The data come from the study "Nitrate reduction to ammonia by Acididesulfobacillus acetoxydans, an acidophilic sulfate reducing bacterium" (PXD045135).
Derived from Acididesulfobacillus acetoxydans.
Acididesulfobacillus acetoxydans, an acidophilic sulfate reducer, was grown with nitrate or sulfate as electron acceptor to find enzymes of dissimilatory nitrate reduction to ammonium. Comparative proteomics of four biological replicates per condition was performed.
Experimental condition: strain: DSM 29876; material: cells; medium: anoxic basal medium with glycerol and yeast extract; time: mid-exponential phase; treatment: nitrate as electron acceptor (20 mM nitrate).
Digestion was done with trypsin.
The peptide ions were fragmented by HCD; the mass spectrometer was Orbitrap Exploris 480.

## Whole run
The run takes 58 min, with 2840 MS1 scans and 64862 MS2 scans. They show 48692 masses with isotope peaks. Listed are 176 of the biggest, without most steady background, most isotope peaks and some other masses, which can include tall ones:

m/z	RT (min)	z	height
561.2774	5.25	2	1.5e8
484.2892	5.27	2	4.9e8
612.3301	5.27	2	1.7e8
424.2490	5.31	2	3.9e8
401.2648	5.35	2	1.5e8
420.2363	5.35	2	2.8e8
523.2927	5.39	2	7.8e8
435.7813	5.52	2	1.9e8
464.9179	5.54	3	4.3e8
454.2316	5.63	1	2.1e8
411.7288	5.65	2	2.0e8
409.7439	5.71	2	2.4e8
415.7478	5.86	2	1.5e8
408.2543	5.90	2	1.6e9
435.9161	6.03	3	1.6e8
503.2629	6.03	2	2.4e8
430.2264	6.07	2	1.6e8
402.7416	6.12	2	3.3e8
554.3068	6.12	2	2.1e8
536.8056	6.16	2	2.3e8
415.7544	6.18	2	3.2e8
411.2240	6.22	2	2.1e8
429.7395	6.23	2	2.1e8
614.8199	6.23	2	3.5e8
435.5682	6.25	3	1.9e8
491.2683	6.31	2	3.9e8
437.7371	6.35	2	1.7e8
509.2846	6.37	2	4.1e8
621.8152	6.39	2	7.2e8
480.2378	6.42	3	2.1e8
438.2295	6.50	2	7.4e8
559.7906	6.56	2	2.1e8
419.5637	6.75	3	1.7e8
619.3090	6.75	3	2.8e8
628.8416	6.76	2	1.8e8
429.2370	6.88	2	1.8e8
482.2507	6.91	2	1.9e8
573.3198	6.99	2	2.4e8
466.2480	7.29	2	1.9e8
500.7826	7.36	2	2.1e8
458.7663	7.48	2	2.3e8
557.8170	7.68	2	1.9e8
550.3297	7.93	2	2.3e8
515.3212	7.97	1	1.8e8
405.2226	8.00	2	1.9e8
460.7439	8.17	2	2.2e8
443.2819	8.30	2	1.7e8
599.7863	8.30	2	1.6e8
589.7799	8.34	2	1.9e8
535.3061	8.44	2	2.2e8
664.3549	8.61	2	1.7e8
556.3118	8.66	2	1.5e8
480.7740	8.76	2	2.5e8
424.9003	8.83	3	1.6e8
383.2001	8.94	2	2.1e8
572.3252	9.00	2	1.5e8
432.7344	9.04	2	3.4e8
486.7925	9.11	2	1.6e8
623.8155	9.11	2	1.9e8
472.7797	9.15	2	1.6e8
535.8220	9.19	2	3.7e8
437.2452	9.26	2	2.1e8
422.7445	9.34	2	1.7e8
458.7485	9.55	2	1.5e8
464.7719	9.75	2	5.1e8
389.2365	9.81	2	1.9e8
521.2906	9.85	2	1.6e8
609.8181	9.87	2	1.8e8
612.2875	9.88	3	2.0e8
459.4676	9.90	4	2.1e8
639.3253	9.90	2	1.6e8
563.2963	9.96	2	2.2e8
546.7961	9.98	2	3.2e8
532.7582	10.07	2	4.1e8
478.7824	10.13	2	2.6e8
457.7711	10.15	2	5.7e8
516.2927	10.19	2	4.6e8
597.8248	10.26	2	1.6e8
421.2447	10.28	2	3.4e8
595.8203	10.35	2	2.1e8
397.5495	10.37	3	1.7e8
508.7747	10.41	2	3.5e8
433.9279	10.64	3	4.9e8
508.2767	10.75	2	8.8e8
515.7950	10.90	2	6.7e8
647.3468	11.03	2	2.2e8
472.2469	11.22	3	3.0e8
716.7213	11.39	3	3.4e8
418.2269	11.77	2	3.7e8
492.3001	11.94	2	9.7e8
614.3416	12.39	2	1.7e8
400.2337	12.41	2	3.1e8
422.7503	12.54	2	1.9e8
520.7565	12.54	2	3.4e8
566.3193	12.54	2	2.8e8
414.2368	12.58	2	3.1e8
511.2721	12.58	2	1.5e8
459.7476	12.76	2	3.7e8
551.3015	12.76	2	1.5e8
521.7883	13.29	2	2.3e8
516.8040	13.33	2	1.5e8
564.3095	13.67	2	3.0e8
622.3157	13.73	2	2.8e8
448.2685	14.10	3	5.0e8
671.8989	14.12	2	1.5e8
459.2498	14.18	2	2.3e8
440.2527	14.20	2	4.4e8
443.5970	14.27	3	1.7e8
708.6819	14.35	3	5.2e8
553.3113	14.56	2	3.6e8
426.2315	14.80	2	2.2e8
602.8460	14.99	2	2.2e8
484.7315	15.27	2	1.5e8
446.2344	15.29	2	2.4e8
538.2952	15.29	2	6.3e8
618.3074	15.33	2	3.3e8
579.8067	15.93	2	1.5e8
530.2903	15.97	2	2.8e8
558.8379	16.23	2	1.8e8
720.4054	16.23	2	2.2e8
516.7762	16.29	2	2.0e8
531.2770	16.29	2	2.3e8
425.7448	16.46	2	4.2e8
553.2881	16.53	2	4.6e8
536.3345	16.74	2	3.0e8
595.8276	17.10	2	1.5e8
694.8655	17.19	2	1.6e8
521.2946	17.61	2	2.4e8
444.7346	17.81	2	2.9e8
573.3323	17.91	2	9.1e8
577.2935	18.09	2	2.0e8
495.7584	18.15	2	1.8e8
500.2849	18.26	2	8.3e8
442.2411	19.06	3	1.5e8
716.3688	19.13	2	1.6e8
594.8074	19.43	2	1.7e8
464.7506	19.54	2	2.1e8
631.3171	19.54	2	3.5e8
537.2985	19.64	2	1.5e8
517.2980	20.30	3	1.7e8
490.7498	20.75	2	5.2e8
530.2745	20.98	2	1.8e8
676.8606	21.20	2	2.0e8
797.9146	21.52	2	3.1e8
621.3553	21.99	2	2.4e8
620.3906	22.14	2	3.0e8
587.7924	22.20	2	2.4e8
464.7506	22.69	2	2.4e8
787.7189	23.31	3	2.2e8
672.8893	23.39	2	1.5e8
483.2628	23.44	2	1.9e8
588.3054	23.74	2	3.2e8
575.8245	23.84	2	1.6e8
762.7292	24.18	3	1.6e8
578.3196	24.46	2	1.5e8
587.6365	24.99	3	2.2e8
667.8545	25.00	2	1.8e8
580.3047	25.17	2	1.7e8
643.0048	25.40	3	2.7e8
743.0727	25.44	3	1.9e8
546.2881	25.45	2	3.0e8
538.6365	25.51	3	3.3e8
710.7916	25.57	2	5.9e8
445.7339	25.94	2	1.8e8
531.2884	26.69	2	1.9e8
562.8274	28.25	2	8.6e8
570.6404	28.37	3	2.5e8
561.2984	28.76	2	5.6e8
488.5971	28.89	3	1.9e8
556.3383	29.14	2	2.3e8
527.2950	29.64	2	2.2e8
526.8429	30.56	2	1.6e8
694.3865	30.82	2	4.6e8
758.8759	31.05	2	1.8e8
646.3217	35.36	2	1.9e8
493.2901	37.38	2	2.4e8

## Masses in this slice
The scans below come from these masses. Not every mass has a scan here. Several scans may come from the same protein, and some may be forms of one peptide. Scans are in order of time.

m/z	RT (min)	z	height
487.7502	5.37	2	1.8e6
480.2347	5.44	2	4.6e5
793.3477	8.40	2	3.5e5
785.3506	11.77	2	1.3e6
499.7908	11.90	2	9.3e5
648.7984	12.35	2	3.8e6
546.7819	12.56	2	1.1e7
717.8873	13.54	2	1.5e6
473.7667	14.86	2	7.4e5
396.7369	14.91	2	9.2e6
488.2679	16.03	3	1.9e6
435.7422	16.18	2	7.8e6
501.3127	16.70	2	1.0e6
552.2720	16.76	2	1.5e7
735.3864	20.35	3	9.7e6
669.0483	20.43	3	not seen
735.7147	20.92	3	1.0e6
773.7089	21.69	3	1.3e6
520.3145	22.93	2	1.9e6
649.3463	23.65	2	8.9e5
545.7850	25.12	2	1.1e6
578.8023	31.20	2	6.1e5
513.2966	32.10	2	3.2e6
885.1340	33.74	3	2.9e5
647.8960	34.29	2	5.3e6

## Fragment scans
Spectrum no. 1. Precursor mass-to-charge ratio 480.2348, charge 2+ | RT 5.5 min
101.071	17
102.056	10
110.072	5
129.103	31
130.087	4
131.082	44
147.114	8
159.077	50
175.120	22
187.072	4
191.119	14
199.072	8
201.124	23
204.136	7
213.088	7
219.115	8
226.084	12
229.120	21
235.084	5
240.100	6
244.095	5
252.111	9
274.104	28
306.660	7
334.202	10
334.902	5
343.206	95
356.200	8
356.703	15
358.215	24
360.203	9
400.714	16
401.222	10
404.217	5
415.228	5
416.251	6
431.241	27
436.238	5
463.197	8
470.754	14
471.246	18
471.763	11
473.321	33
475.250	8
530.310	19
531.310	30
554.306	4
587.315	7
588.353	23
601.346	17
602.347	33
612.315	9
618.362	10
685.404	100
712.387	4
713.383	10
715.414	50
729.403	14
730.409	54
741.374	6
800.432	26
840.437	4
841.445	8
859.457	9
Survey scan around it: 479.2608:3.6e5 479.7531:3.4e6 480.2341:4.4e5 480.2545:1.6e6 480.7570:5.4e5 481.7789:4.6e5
Best candidate: AFEHAAEGK - fairly high
Annotated peaks:
y1 147.114
y2 204.136
y4 404.217
y5 475.250
y6 612.315
y6^2+ 306.660
b2 219.115
y1-H2O 129.103
y1-NH3 130.087
a2 191.119
imm. E 102.056
imm. H 110.072
Likely also present: VEQAVAGQR, charge 2, m/z 479.26; its peaks: y1 175.120, b2 229.120, y3 360.203, y4 431.241, y5 530.310, y6 601.346, y7 729.403

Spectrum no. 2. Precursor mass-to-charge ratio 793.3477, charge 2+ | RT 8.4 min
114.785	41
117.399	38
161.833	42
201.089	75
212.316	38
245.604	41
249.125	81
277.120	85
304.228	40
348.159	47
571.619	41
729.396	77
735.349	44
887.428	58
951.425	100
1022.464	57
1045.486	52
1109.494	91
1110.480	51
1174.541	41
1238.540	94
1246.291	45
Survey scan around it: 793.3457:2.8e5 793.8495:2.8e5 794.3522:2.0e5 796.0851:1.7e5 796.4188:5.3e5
Best candidate: EFAESASEQQQM[Oxidation]GK - fairly high
Annotated peaks:
y6 735.349
y8 951.425
y9 1022.464
y10 1109.494
y11 1238.540
b2 277.120
b3 348.159
y8-CH4SO 887.428
y11-CH4SO 1174.541
a2 249.125
internal-AE 201.089

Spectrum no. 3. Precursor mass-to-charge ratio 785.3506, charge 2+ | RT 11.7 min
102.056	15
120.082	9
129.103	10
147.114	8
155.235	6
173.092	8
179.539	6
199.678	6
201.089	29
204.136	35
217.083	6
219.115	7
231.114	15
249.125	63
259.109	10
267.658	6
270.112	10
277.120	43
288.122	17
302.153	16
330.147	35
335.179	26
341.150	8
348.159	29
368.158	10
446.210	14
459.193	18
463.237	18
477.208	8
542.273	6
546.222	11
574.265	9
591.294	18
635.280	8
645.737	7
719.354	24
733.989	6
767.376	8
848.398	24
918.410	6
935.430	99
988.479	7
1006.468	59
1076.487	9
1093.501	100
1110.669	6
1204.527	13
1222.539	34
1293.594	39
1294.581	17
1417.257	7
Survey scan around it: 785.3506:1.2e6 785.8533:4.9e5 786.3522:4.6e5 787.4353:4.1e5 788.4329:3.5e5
Compared with scan 2, the neutral mass is about 15.99 Da lighter. Recurring here: that scan's b2 and b3. Moved by the same mass: scan 2's y6 to 719.354, y8 to 935.430, y9 to 1006.468, y10 to 1093.501, y11 to 1222.539.
Best candidate: EFAESASEQQQMGK - high
Annotated peaks:
y1 147.114
y2 204.136
y3 335.179
y4 463.237
y5 591.294
y6 719.354
y7 848.398
y8 935.430
y9 1006.468
y10 1093.501
y11 1222.539
y12 1293.594
b2 277.120
b3 348.159
y1-H2O 129.103
y4-NH3 446.210
y5-NH3 574.265
y8-NH3 918.410
y10-NH3 1076.487
y11-H2O 1204.527
b2-H2O 259.109
b3-H2O 330.147
b4-H2O 459.193
b5-H2O 546.222
a1 102.056
a2 249.125
internal-AE-CO 173.092
internal-AE 201.089
internal-ES 217.083
internal-FA 219.115
internal-AES-H2O 270.112
internal-AES 288.122
imm. F 120.082

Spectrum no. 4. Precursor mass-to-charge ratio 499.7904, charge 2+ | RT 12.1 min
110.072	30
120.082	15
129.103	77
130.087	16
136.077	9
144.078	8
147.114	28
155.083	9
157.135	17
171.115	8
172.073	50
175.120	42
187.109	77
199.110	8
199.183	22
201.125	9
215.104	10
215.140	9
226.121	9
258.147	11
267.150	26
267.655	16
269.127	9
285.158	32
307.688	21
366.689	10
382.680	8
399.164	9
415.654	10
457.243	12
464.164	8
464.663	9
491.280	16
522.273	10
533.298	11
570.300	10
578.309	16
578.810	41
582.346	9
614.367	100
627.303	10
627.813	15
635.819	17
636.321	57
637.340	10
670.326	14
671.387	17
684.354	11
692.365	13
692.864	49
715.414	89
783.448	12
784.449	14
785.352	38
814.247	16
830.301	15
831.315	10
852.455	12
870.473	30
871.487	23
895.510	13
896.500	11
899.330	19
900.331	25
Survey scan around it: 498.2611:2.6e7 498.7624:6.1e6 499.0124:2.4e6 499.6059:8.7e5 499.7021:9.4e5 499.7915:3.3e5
Best candidate: KSFFDKVK - fairly high
Annotated peaks:
y1 147.114
y6 783.448
y7 870.473
b7 852.455
y1-H2O 129.103
y1-NH3 130.087
b2-NH3 199.110
parent-NH3^2+ 491.280
imm. F 120.082

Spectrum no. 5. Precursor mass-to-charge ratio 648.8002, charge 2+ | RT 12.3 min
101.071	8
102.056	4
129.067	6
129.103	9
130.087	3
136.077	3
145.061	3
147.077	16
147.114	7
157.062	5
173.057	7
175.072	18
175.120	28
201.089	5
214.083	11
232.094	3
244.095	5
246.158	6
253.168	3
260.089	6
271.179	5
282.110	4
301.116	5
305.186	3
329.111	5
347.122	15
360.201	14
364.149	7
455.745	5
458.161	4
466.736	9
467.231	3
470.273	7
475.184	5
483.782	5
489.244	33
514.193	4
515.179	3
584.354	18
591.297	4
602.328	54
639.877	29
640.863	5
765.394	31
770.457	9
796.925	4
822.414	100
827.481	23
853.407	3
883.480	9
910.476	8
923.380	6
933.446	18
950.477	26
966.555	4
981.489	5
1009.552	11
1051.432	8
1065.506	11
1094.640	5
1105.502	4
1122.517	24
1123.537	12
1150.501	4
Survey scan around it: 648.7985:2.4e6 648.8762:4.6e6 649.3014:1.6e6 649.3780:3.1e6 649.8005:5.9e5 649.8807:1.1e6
Best candidate: SSGDQGYLENAR - high
Annotated peaks:
y1 175.120
y2 246.158
y3 360.201
y4 489.244
y5 602.328
y6 765.394
y7 822.414
y8 950.477
y9 1065.506
y10 1122.517
b2 175.072
b3 232.094
b4 347.122
b5 475.184
b10 1051.432
y8-NH3 933.446
y8-H2O^2+ 466.736
y8-NH3^2+ 467.231
y10-NH3 1105.502
b2-H2O 157.062
b3-H2O 214.083
b4-H2O 329.111
b6-H2O 514.193
b6-NH3 515.179
a2 147.077
internal-SG 145.061
internal-GD 173.057
internal-DQ 244.095
internal-SGD 260.089
internal-GDQ 301.116
imm. Q 101.071
imm. E 102.056
imm. Y 136.077
Likely also present: EALRGPGSAAVIR, charge 2, m/z 648.88; its peaks: b2 201.089, b4 470.273, y8 770.457, y9 827.481, b10 910.476, b11 1009.552

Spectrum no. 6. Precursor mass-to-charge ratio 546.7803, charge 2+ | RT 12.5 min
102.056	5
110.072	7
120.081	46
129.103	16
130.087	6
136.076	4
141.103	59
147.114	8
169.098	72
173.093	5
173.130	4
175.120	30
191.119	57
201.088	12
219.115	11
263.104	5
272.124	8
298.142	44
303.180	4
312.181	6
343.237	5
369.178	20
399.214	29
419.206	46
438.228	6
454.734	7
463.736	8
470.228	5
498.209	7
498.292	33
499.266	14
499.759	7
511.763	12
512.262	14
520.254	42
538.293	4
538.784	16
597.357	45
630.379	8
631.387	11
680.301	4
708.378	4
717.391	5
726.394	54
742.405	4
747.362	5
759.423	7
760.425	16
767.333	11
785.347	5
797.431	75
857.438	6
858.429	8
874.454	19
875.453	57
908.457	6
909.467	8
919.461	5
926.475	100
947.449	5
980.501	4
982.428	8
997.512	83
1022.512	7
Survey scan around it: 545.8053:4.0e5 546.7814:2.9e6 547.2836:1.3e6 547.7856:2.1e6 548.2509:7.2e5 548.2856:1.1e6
Best candidate: AFDEMRPVK - fairly high
Annotated peaks:
y1 147.114
y3 343.237
y5 630.379
y6 759.423
y7 874.454
b2 219.115
y1-H2O 129.103
y1-NH3 130.087
a2 191.119
imm. E 102.056
imm. F 120.081

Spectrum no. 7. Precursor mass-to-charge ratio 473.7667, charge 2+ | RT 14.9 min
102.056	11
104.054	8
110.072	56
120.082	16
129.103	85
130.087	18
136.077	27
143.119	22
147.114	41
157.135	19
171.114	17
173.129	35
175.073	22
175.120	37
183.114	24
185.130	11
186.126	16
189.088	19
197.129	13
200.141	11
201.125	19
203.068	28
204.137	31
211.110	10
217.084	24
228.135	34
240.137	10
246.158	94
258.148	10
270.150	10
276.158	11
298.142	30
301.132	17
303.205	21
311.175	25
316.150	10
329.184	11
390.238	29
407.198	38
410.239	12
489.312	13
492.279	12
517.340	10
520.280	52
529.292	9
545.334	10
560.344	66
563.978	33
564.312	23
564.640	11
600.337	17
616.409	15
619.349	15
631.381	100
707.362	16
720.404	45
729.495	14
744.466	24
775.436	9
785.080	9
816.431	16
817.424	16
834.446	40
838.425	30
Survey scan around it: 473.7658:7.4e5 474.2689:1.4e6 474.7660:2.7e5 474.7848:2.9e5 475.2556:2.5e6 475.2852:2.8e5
Best candidate: DSLAAVSVGK - high
Annotated peaks:
y1 147.114
y2 204.137
y3 303.205
y4 390.238
y5 489.312
y6 560.344
y7 631.381
y8 744.466
b2 203.068
b3 316.150
y1-H2O 129.103
y1-NH3 130.087
y2-H2O 186.126
b3-H2O 298.142
a2 175.073
internal-AVS-H2O 240.137
internal-AVS 258.148
Likely also present: LNTVIMEK, charge 2, m/z 474.27; its peaks: b2 228.135, y2 276.158, b3 329.184, y3 407.198, y4 520.280, y5 619.349, y6 720.404, y7 834.446

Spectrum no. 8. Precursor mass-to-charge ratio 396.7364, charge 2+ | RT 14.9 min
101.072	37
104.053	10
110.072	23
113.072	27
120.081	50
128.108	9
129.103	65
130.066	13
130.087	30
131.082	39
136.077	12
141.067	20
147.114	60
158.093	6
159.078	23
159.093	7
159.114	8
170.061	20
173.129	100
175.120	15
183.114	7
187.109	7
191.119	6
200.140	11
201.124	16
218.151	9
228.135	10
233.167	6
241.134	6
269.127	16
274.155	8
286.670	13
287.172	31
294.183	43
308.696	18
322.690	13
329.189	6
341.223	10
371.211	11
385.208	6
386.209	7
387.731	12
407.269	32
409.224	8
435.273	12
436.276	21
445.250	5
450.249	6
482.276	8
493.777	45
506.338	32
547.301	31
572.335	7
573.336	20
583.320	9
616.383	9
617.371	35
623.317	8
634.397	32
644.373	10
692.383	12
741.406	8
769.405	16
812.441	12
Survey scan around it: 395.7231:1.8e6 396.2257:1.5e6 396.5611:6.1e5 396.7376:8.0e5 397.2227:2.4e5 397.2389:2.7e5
Best candidate: GTQVLFK - high
Annotated peaks:
y1 147.114
y2 294.183
y3 407.269
y4 506.338
y5 634.397
b2 159.078
b4 386.209
y1-H2O 129.103
y1-NH3 130.087
y5-NH3 617.371
b2-H2O 141.067
b3-H2O 269.127
a2 131.082
parent-H2O^2+ 387.731
internal-QVL 341.223
imm. Q 101.072
imm. F 120.081

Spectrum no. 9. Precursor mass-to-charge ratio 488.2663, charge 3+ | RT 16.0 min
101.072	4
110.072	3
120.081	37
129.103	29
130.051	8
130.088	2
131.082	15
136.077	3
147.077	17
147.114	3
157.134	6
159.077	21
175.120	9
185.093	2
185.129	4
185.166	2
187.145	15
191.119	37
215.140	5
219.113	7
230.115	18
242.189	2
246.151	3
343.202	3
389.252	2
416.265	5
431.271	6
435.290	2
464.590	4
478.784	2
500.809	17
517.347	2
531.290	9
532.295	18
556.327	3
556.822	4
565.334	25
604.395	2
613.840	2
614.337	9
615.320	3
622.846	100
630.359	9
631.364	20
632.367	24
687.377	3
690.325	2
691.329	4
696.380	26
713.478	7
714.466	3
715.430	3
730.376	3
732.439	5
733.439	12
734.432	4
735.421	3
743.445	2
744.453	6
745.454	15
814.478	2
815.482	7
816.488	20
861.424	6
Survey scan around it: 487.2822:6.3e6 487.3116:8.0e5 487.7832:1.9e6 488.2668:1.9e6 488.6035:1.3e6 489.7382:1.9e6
Best candidate: AFDEMRPVKITR - high
Annotated peaks:
y1 175.120
y3 389.252
y4 517.347
y7^2+ 435.290
y8^2+ 500.809
y9^2+ 565.334
y10^2+ 622.846
y11^2+ 696.380
y11^3+ 464.590
b2 219.113
y9-H2O^2+ 556.327
y9-NH3^2+ 556.822
y10-H2O^2+ 613.840
y10-NH3^2+ 614.337
y11-H2O^2+ 687.377
a2 191.119
internal-IT-CO 187.145
internal-IT 215.140
internal-KI 242.189
imm. F 120.081
Likely also present: SAALVDIQR, charge 2, m/z 486.78; its peaks: b2 159.077, b3 230.115, y3 416.265, y4 531.290, y5 630.359, y6 743.445, y7 814.478

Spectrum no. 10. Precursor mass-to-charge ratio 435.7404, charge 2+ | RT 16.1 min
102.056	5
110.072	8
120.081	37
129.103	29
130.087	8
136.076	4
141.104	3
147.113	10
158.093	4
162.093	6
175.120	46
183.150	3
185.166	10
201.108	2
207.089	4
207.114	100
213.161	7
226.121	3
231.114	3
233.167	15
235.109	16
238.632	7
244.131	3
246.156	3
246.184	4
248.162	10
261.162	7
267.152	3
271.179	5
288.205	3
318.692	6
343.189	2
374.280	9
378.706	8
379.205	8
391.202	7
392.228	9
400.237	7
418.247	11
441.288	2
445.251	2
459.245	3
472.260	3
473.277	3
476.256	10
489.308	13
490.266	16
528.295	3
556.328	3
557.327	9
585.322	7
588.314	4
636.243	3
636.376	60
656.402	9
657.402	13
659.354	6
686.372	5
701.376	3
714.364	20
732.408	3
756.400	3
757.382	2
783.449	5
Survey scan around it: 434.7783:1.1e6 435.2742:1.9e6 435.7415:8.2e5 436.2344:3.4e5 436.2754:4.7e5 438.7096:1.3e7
Best candidate: SFFDKVK - high
Annotated peaks:
y1 147.113
y2 246.184
y3 374.280
y4 489.308
y5 636.376
y5^2+ 318.692
y6 783.449
y6^2+ 392.228
b2 235.109
y1-H2O 129.103
y1-NH3 130.087
a2 207.114
internal-DK 244.131
internal-FDK 391.202
imm. F 120.081

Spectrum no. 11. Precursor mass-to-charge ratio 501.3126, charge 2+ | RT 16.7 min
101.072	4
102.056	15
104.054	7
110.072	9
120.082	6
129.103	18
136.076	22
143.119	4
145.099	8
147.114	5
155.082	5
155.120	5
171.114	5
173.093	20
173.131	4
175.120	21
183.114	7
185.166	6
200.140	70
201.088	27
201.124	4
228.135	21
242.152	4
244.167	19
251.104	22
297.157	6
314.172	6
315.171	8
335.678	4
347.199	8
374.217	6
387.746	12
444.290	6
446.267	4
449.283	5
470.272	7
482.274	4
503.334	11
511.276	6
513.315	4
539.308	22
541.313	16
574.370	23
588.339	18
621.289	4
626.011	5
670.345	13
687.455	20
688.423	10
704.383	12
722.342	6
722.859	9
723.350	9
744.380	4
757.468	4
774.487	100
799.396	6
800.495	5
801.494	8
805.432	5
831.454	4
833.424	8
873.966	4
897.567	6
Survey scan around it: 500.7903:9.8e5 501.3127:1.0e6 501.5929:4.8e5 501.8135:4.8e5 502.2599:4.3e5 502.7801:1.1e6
Best candidate: NISLASLKR - high
Annotated peaks:
y1 175.120
y4 503.334
y5 574.370
y6 687.455
y7 774.487
y7^2+ 387.746
y8^2+ 444.290
b2 228.135
b3 315.171
y7-NH3 757.468
b3-H2O 297.157
a2 200.140
Likely also present: AELVAAVAEK, charge 2, m/z 500.79; its peaks: y1 147.114, b2 201.088, b3 314.172, y4 446.267, y6 588.339, y8 800.495

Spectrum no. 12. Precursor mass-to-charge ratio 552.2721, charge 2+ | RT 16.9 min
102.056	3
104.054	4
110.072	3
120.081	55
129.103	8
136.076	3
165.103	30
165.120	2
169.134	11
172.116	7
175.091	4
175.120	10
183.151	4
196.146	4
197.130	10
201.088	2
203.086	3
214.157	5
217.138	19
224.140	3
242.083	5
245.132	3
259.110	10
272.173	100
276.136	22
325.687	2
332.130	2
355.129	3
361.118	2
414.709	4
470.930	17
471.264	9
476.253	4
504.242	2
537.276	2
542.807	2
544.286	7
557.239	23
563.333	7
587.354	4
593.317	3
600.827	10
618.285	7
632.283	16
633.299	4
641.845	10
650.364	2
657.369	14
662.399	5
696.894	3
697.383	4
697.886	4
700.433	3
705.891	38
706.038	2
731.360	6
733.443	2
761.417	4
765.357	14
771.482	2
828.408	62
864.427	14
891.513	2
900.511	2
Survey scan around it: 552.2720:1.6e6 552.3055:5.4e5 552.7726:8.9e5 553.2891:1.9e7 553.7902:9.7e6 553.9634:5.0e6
Best candidate: FQPVGGMDPR - high
Annotated peaks:
y1 175.120
y2 272.173
y6 632.283
y7 731.360
y8 828.408
y8^2+ 414.709
b2 276.136
b2-NH3 259.110
internal-PV-CO 169.134
internal-PV 197.130
internal-GGMD 361.118
internal-PVGGMD 557.239
imm. M 104.054
imm. F 120.081

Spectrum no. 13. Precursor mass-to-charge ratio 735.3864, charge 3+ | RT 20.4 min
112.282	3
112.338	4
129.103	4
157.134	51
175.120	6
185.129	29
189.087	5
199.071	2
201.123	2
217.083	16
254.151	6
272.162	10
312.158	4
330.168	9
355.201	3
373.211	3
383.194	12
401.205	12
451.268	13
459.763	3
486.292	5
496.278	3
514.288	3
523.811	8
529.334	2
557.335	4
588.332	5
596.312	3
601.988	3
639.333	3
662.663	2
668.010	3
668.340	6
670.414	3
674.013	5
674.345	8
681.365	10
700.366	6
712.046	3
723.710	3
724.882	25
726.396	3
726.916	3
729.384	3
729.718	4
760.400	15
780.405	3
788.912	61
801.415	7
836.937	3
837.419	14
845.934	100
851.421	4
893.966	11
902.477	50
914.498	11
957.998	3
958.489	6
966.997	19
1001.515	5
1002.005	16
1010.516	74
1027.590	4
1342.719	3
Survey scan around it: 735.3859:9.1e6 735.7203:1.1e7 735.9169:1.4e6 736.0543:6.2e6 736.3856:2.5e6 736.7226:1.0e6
Best candidate: ALSELNGASGEEKPVRDYLR - high
Annotated peaks:
y1 175.120
y3 451.268
y7^2+ 459.763
y8^2+ 523.811
y9^2+ 588.332
y11^2+ 681.365
y12^2+ 724.882
y13^2+ 760.400
y14^2+ 788.912
y15^2+ 845.934
y16^2+ 902.477
y17^2+ 966.997
y18^2+ 1010.516
y18^3+ 674.013
b2 185.129
b3 272.162
b4 401.205
b5 514.288
y14-NH3^2+ 780.405
y15-NH3^2+ 837.419
y16-NH3^2+ 893.966
y17-H2O^2+ 957.998
y17-NH3^2+ 958.489
y18-H2O^2+ 1001.515
y18-NH3^2+ 1002.005
b3-H2O 254.151
b4-H2O 383.194
b5-H2O 496.278
a2 157.134
a4 373.211
a5 486.292
parent-H2O^3+ 729.384
internal-SE-CO 189.087
internal-SE-H2O 199.071
internal-LS 201.123
internal-SE 217.083
internal-LSE-H2O 312.158
internal-LSE 330.168
internal-EKP 355.201
y18^3+ M+1 674.345
parent-H2O^3+ M+1 729.718
Likely also present: KSDLILTPAEVER, charge 2, m/z 735.92; its peaks: b5 557.335, b6 670.414, y6 700.366, y7 801.415, y8 914.498, y9 1027.590

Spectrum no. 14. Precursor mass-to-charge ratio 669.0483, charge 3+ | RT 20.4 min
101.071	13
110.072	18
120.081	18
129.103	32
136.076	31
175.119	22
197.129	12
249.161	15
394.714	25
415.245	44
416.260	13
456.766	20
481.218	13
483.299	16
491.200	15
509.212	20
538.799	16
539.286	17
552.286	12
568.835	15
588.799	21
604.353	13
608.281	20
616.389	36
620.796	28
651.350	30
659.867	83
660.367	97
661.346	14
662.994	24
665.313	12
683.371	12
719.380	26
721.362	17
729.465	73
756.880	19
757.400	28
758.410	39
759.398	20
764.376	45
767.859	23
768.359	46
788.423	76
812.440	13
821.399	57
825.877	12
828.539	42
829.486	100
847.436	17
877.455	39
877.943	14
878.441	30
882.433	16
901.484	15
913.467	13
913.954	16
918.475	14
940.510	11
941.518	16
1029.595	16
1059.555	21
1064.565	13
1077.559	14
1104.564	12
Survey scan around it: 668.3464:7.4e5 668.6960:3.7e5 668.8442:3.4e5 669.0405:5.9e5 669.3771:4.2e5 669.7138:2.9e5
Best candidate: GDQHVQVLVTVPTKLNEK - fairly high
Annotated peaks:
y7 829.486
y7^2+ 415.245
y9 1029.595
b6 665.313
b7 764.376
b8 877.455
b10 1077.559
b10^2+ 539.286
y1-H2O 129.103
y7-NH3 812.440
b10-H2O 1059.555
imm. Q 101.071
imm. H 110.072
Likely also present: EAGNHVISILGAR, charge 2, m/z 668.87; its peaks: y1 175.119, y4 416.260, b5 509.212, b6 608.281, b7 721.362, y7 729.465, y8 828.539

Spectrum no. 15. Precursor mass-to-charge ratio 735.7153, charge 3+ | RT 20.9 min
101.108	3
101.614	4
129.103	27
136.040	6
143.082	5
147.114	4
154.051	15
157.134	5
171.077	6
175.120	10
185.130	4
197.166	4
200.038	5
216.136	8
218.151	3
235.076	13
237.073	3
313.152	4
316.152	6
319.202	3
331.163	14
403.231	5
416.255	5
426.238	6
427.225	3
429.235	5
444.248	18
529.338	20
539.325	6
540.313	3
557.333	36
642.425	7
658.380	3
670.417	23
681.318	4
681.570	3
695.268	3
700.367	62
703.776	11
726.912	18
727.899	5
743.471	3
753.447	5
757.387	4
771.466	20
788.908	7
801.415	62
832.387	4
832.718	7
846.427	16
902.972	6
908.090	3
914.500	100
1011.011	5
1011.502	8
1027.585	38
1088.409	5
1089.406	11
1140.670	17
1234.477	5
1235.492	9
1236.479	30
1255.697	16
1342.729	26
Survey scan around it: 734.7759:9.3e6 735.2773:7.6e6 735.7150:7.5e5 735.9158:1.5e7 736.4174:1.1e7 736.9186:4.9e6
Compared with scan 13, this peptide measures about 0.99 Da heavier. Shared peaks include that scan's b2, y1 and y14^2+. Moved by the same mass, divided by the ion's charge: that scan's y15^2+ to 846.427, y16^2+ to 902.972, y18^2+ to 1011.011.
Best candidate: ALSELN[Deamidated]GASGEEKPVRDYLR - medium
Annotated peaks:
y1 175.120
y14^2+ 788.908
y15^2+ 846.427
y16^2+ 902.972
y18^2+ 1011.011
b2 185.130
b8 757.387
a2 157.134
imm. K 101.108

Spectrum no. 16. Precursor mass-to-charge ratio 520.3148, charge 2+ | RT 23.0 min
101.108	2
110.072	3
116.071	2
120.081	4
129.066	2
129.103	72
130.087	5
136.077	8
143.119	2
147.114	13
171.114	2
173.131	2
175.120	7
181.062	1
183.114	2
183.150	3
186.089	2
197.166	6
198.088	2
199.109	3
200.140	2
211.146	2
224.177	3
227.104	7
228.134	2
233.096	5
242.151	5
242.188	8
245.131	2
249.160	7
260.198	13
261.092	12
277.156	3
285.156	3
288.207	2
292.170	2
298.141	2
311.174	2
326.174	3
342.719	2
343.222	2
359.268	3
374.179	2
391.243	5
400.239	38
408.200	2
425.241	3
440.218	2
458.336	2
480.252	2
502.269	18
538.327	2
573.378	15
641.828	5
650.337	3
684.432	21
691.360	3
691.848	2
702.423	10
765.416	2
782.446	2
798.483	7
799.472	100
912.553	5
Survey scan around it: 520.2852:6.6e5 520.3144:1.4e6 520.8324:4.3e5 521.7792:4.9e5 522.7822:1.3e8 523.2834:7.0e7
Best candidate: AGLNPEVVLK - fairly high
Annotated peaks:
y1 147.114
y2 260.198
y3 359.268
y4 458.336
y6 684.432
y6^2+ 342.719
y7 798.483
b2 129.066
b3 242.151
y1-H2O 129.103
y1-NH3 130.087
y2-H2O 242.188
imm. K 101.108

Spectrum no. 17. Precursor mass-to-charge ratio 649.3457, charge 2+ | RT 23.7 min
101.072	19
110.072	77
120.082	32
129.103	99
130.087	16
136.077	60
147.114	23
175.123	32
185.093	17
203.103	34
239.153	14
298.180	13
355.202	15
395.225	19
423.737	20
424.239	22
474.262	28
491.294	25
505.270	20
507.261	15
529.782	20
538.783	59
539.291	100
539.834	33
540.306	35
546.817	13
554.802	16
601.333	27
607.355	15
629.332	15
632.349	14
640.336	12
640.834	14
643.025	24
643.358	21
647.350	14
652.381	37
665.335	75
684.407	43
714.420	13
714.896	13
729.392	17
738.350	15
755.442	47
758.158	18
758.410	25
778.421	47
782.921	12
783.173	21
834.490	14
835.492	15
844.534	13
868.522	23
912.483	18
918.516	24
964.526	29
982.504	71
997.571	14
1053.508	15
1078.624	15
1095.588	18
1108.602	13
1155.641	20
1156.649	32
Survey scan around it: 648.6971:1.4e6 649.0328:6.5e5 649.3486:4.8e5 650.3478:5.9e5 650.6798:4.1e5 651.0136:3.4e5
Best candidate: TTIGFIGTGVM[Oxidation]GK - high
Annotated peaks:
y1 147.114
y5 507.261
y7 665.335
y8 778.421
y10 982.504
y11 1095.588
b2 203.103
y1-H2O 129.103
y1-NH3 130.087
y7-CH4SO 601.333
y8-CH4SO 714.420
y11-H2O^2+ 539.291
b2-H2O 185.093
b3-H2O 298.180
b4-H2O 355.202
parent-H2O^2+ 640.336
parent-NH3^2+ 640.834
imm. F 120.082
Likely also present: VRPADLHGTEIAGEIIPR, charge 3, m/z 648.70; its peaks: b6 652.381, y6 684.407, y7 755.442, y8 868.522, y9 997.571, y11 1155.641

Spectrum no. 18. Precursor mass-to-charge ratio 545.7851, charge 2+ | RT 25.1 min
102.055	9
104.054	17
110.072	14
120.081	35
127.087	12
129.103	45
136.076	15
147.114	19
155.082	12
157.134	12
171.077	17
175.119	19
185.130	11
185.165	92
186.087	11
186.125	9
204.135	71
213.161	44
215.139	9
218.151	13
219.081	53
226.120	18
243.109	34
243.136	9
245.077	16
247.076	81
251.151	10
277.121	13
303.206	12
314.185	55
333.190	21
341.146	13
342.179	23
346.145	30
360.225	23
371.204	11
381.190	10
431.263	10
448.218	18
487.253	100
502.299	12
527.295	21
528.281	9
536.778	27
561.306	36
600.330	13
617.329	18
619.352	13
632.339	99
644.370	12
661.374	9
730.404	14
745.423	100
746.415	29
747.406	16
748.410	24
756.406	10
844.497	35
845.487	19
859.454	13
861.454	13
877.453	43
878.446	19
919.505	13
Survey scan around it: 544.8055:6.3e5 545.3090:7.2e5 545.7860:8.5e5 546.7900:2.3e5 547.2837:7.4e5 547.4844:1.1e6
Best candidate: DMVIALDSAR - high
Annotated peaks:
y1 175.119
y3 333.190
y4 448.218
y5 561.306
y6 632.339
y7 745.423
y8 844.497
b2 247.076
b3 346.145
a2 219.081
parent-H2O^2+ 536.778
imm. M 104.054

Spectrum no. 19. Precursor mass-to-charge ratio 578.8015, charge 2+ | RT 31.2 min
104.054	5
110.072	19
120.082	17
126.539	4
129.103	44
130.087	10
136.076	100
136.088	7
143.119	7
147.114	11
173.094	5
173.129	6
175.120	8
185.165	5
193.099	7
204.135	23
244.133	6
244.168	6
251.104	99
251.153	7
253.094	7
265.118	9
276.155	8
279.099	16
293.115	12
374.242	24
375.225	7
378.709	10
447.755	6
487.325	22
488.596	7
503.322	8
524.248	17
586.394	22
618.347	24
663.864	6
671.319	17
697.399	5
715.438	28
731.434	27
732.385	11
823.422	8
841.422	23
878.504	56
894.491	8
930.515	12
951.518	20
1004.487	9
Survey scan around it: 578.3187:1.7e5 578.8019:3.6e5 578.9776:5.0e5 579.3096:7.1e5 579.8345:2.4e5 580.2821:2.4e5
Best candidate: DYYEVLGLGK - high
Annotated peaks:
y1 147.114
y2 204.135
y4 374.242
y5 487.325
y5^2+ 244.168
y6 586.394
y7 715.438
y8 878.504
b2 279.099
y1-H2O 129.103
y1-NH3 130.087
a2 251.104
internal-YE-CO 265.118
internal-YE 293.115
imm. Y 136.076
Likely also present: ATVHDFLGYLDKVEK, charge 3, m/z 578.98; its peaks: b2 173.094, y2 276.155, y3 375.225, y4 503.322, b5 524.248, y5 618.347, b6 671.319, y6 731.434, b8 841.422, y8 951.518, b9 1004.487

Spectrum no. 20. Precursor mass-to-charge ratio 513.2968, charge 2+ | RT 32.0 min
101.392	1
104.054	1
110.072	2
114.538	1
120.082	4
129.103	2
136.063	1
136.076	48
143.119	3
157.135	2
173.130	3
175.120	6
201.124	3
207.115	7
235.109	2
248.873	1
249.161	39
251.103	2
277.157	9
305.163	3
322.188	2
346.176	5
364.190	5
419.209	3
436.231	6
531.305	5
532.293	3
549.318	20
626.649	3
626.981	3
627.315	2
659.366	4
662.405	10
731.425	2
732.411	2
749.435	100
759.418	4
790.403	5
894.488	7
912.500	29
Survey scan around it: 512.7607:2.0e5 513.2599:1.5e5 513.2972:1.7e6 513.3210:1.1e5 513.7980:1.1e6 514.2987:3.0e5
Best candidate: IYSILNFR - high
Annotated peaks:
y1 175.120
y2 322.188
y3 436.231
y4 549.318
y5 662.405
y6 749.435
y7 912.500
b2 277.157
b3 364.190
y2-NH3 305.163
y3-NH3 419.209
y4-H2O 531.305
y4-NH3 532.293
y6-H2O 731.425
y6-NH3 732.411
y7-H2O 894.488
b3-H2O 346.176
a2 249.161
internal-SI-CO 173.130
internal-SI 201.124
internal-YS 251.103
imm. F 120.082
imm. Y 136.076

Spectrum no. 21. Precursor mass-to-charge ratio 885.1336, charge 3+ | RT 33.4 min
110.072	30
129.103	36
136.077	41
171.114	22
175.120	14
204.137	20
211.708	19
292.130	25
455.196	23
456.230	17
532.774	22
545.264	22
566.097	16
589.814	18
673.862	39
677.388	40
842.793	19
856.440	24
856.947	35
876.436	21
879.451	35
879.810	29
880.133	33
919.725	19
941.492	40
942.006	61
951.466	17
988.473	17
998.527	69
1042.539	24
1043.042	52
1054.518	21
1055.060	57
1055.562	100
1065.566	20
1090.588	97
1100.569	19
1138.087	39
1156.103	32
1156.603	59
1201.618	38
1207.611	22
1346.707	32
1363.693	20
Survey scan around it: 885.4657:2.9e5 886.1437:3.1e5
Best candidate: LGATMALNGLQDDLRPAVLNATENR - fairly high
Annotated peaks:
y1 175.120
y12^2+ 677.388
y15^2+ 856.440
y17^2+ 941.492
y18^2+ 998.527
y19^2+ 1055.060
y20^2+ 1090.588
y21^2+ 1156.103
b2 171.114
b6 545.264
b5-H2O 456.230
parent-NH3^3+ 879.451
y15^2+ M+1 856.947
y19^2+ M+1 1055.562
y21^2+ M+1 1156.603

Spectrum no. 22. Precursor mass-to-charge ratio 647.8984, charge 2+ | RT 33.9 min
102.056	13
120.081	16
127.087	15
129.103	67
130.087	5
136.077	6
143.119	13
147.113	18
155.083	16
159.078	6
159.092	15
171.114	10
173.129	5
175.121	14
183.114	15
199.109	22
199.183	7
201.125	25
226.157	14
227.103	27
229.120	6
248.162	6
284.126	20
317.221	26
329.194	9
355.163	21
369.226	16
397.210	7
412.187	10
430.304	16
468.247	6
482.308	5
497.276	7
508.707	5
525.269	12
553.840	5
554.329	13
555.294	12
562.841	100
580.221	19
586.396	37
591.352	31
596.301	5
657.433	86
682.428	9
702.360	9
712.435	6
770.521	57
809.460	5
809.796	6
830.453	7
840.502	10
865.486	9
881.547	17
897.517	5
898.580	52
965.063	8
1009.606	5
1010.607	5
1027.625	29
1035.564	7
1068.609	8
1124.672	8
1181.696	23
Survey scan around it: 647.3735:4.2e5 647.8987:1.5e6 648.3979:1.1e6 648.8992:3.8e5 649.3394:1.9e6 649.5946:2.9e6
Best candidate: IGPEQLAGVIGLK - high
Annotated peaks:
y1 147.113
y3 317.221
y4 430.304
y6 586.396
y7 657.433
y8 770.521
y9 898.580
y10 1027.625
y11 1124.672
y11^2+ 562.841
y12 1181.696
y12^2+ 591.352
b2 171.114
b4 397.210
b5 525.269
b9 865.486
y1-H2O 129.103
y1-NH3 130.087
y9-NH3 881.547
y10-H2O 1009.606
y11-H2O^2+ 553.840
y11-NH3^2+ 554.329
a2 143.119
a5 497.276
internal-GP-CO 127.087
internal-GP 155.083
internal-PE-CO 199.109
internal-PE 227.103
internal-GPE 284.126
internal-PEQ 355.163
internal-GPEQ 412.187
internal-PEQL 468.247
imm. E 102.056
y10-H2O M+1 1010.607

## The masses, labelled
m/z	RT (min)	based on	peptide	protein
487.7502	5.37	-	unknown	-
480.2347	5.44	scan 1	AFEHAAEGK	Alcohol dehydrogenase GroES-like domain protein (A0A8S0Y2J5)
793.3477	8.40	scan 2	EFAESASEQQQM[Oxidation]GK	dnaJ
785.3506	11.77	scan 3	EFAESASEQQQMGK	dnaJ
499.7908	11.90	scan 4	KSFFDKVK	dnaJ
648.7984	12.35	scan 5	SSGDQGYLENAR	IstB-like ATP binding protein (A0A8S0Y3A3)
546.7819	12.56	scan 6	AFDEMRPVK	rph
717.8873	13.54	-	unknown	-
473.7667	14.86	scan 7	DSLAAVSVGK	rph
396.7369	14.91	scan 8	GTQVLFK	2-hydroxy-3-oxopropionate reductase (A0A8S0Y2A9)
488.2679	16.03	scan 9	AFDEMRPVKITR	rph
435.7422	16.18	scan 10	SFFDKVK	dnaJ
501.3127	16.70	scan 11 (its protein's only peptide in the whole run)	NISLASLKR	ABC transporter (A0A8S0X4R3) (rests on one peptide)
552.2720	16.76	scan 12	FQPVGGMDPR	Peptidase M42, domain 2 (A0A8S0WGH0)
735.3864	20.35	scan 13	ALSELNGASGEEKPVRDYLR	Peptidase M42, domain 2 (A0A8S0WGH0)
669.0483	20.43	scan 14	GDQHVQVLVTVPTKLNEK	dnaJ
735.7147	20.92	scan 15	ALSELN[Deamidated]GASGEEKPVRDYLR (uncertain)	Peptidase M42, domain 2 (A0A8S0WGH0), if the peptide is right
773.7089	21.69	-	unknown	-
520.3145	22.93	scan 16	AGLNPEVVLK	2-hydroxy-3-oxopropionate reductase (A0A8S0Y2A9)
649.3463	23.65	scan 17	TTIGFIGTGVM[Oxidation]GK	2-hydroxy-3-oxopropionate reductase (A0A8S0Y2A9)
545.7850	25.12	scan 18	DMVIALDSAR	2-hydroxy-3-oxopropionate reductase (A0A8S0Y2A9)
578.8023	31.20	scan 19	DYYEVLGLGK	dnaJ
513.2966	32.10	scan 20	IYSILNFR	IstB-like ATP binding protein (A0A8S0Y3A3)
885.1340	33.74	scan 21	LGATMALNGLQDDLRPAVLNATENR	Alcohol dehydrogenase GroES-like domain protein (A0A8S0Y2J5)
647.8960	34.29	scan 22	IGPEQLAGVIGLK	Peptidase M42, domain 2 (A0A8S0WGH0)

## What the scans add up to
- Scans 1 and 21: 2 peptides of Alcohol dehydrogenase GroES-like domain protein (DEACI_1548, A0A8S0Y2J5). These scans cover residues 209-233 and 328-336 of its 345 residues.
- Scans 2, 3, 4, 10, 14 and 19: 5 peptides of Chaperone protein DnaJ (dnaJ, A0A8S0X2P3). These scans cover residues 4-13, 322-339 and 346-367 of its 375 residues.
- Scans 5 and 20: 2 peptides of IstB-like ATP binding protein (DEACI_2525, A0A8S0Y3A3). These scans cover residues 104-115 and 220-227 of its 288 residues.
- Scans 6, 7 and 9: 3 peptides of Ribonuclease PH (rph, A0A8S0W1L2). These scans cover residues 8-19 and 158-167 of its 240 residues.
- Scans 8, 16, 17 and 18: 4 peptides of 2-hydroxy-3-oxopropionate reductase (DEACI_1128, A0A8S0Y2A9). These scans cover residues 8-20, 201-210, 246-255 and 283-289 of its 303 residues.
- Scans 12, 13 and 22: 3 peptides of Peptidase M42, domain 2 (DEACI_2552, A0A8S0WGH0). These scans cover residues 5-24, 79-88 and 97-109 of its 338 residues. Scan 15 may belong here too.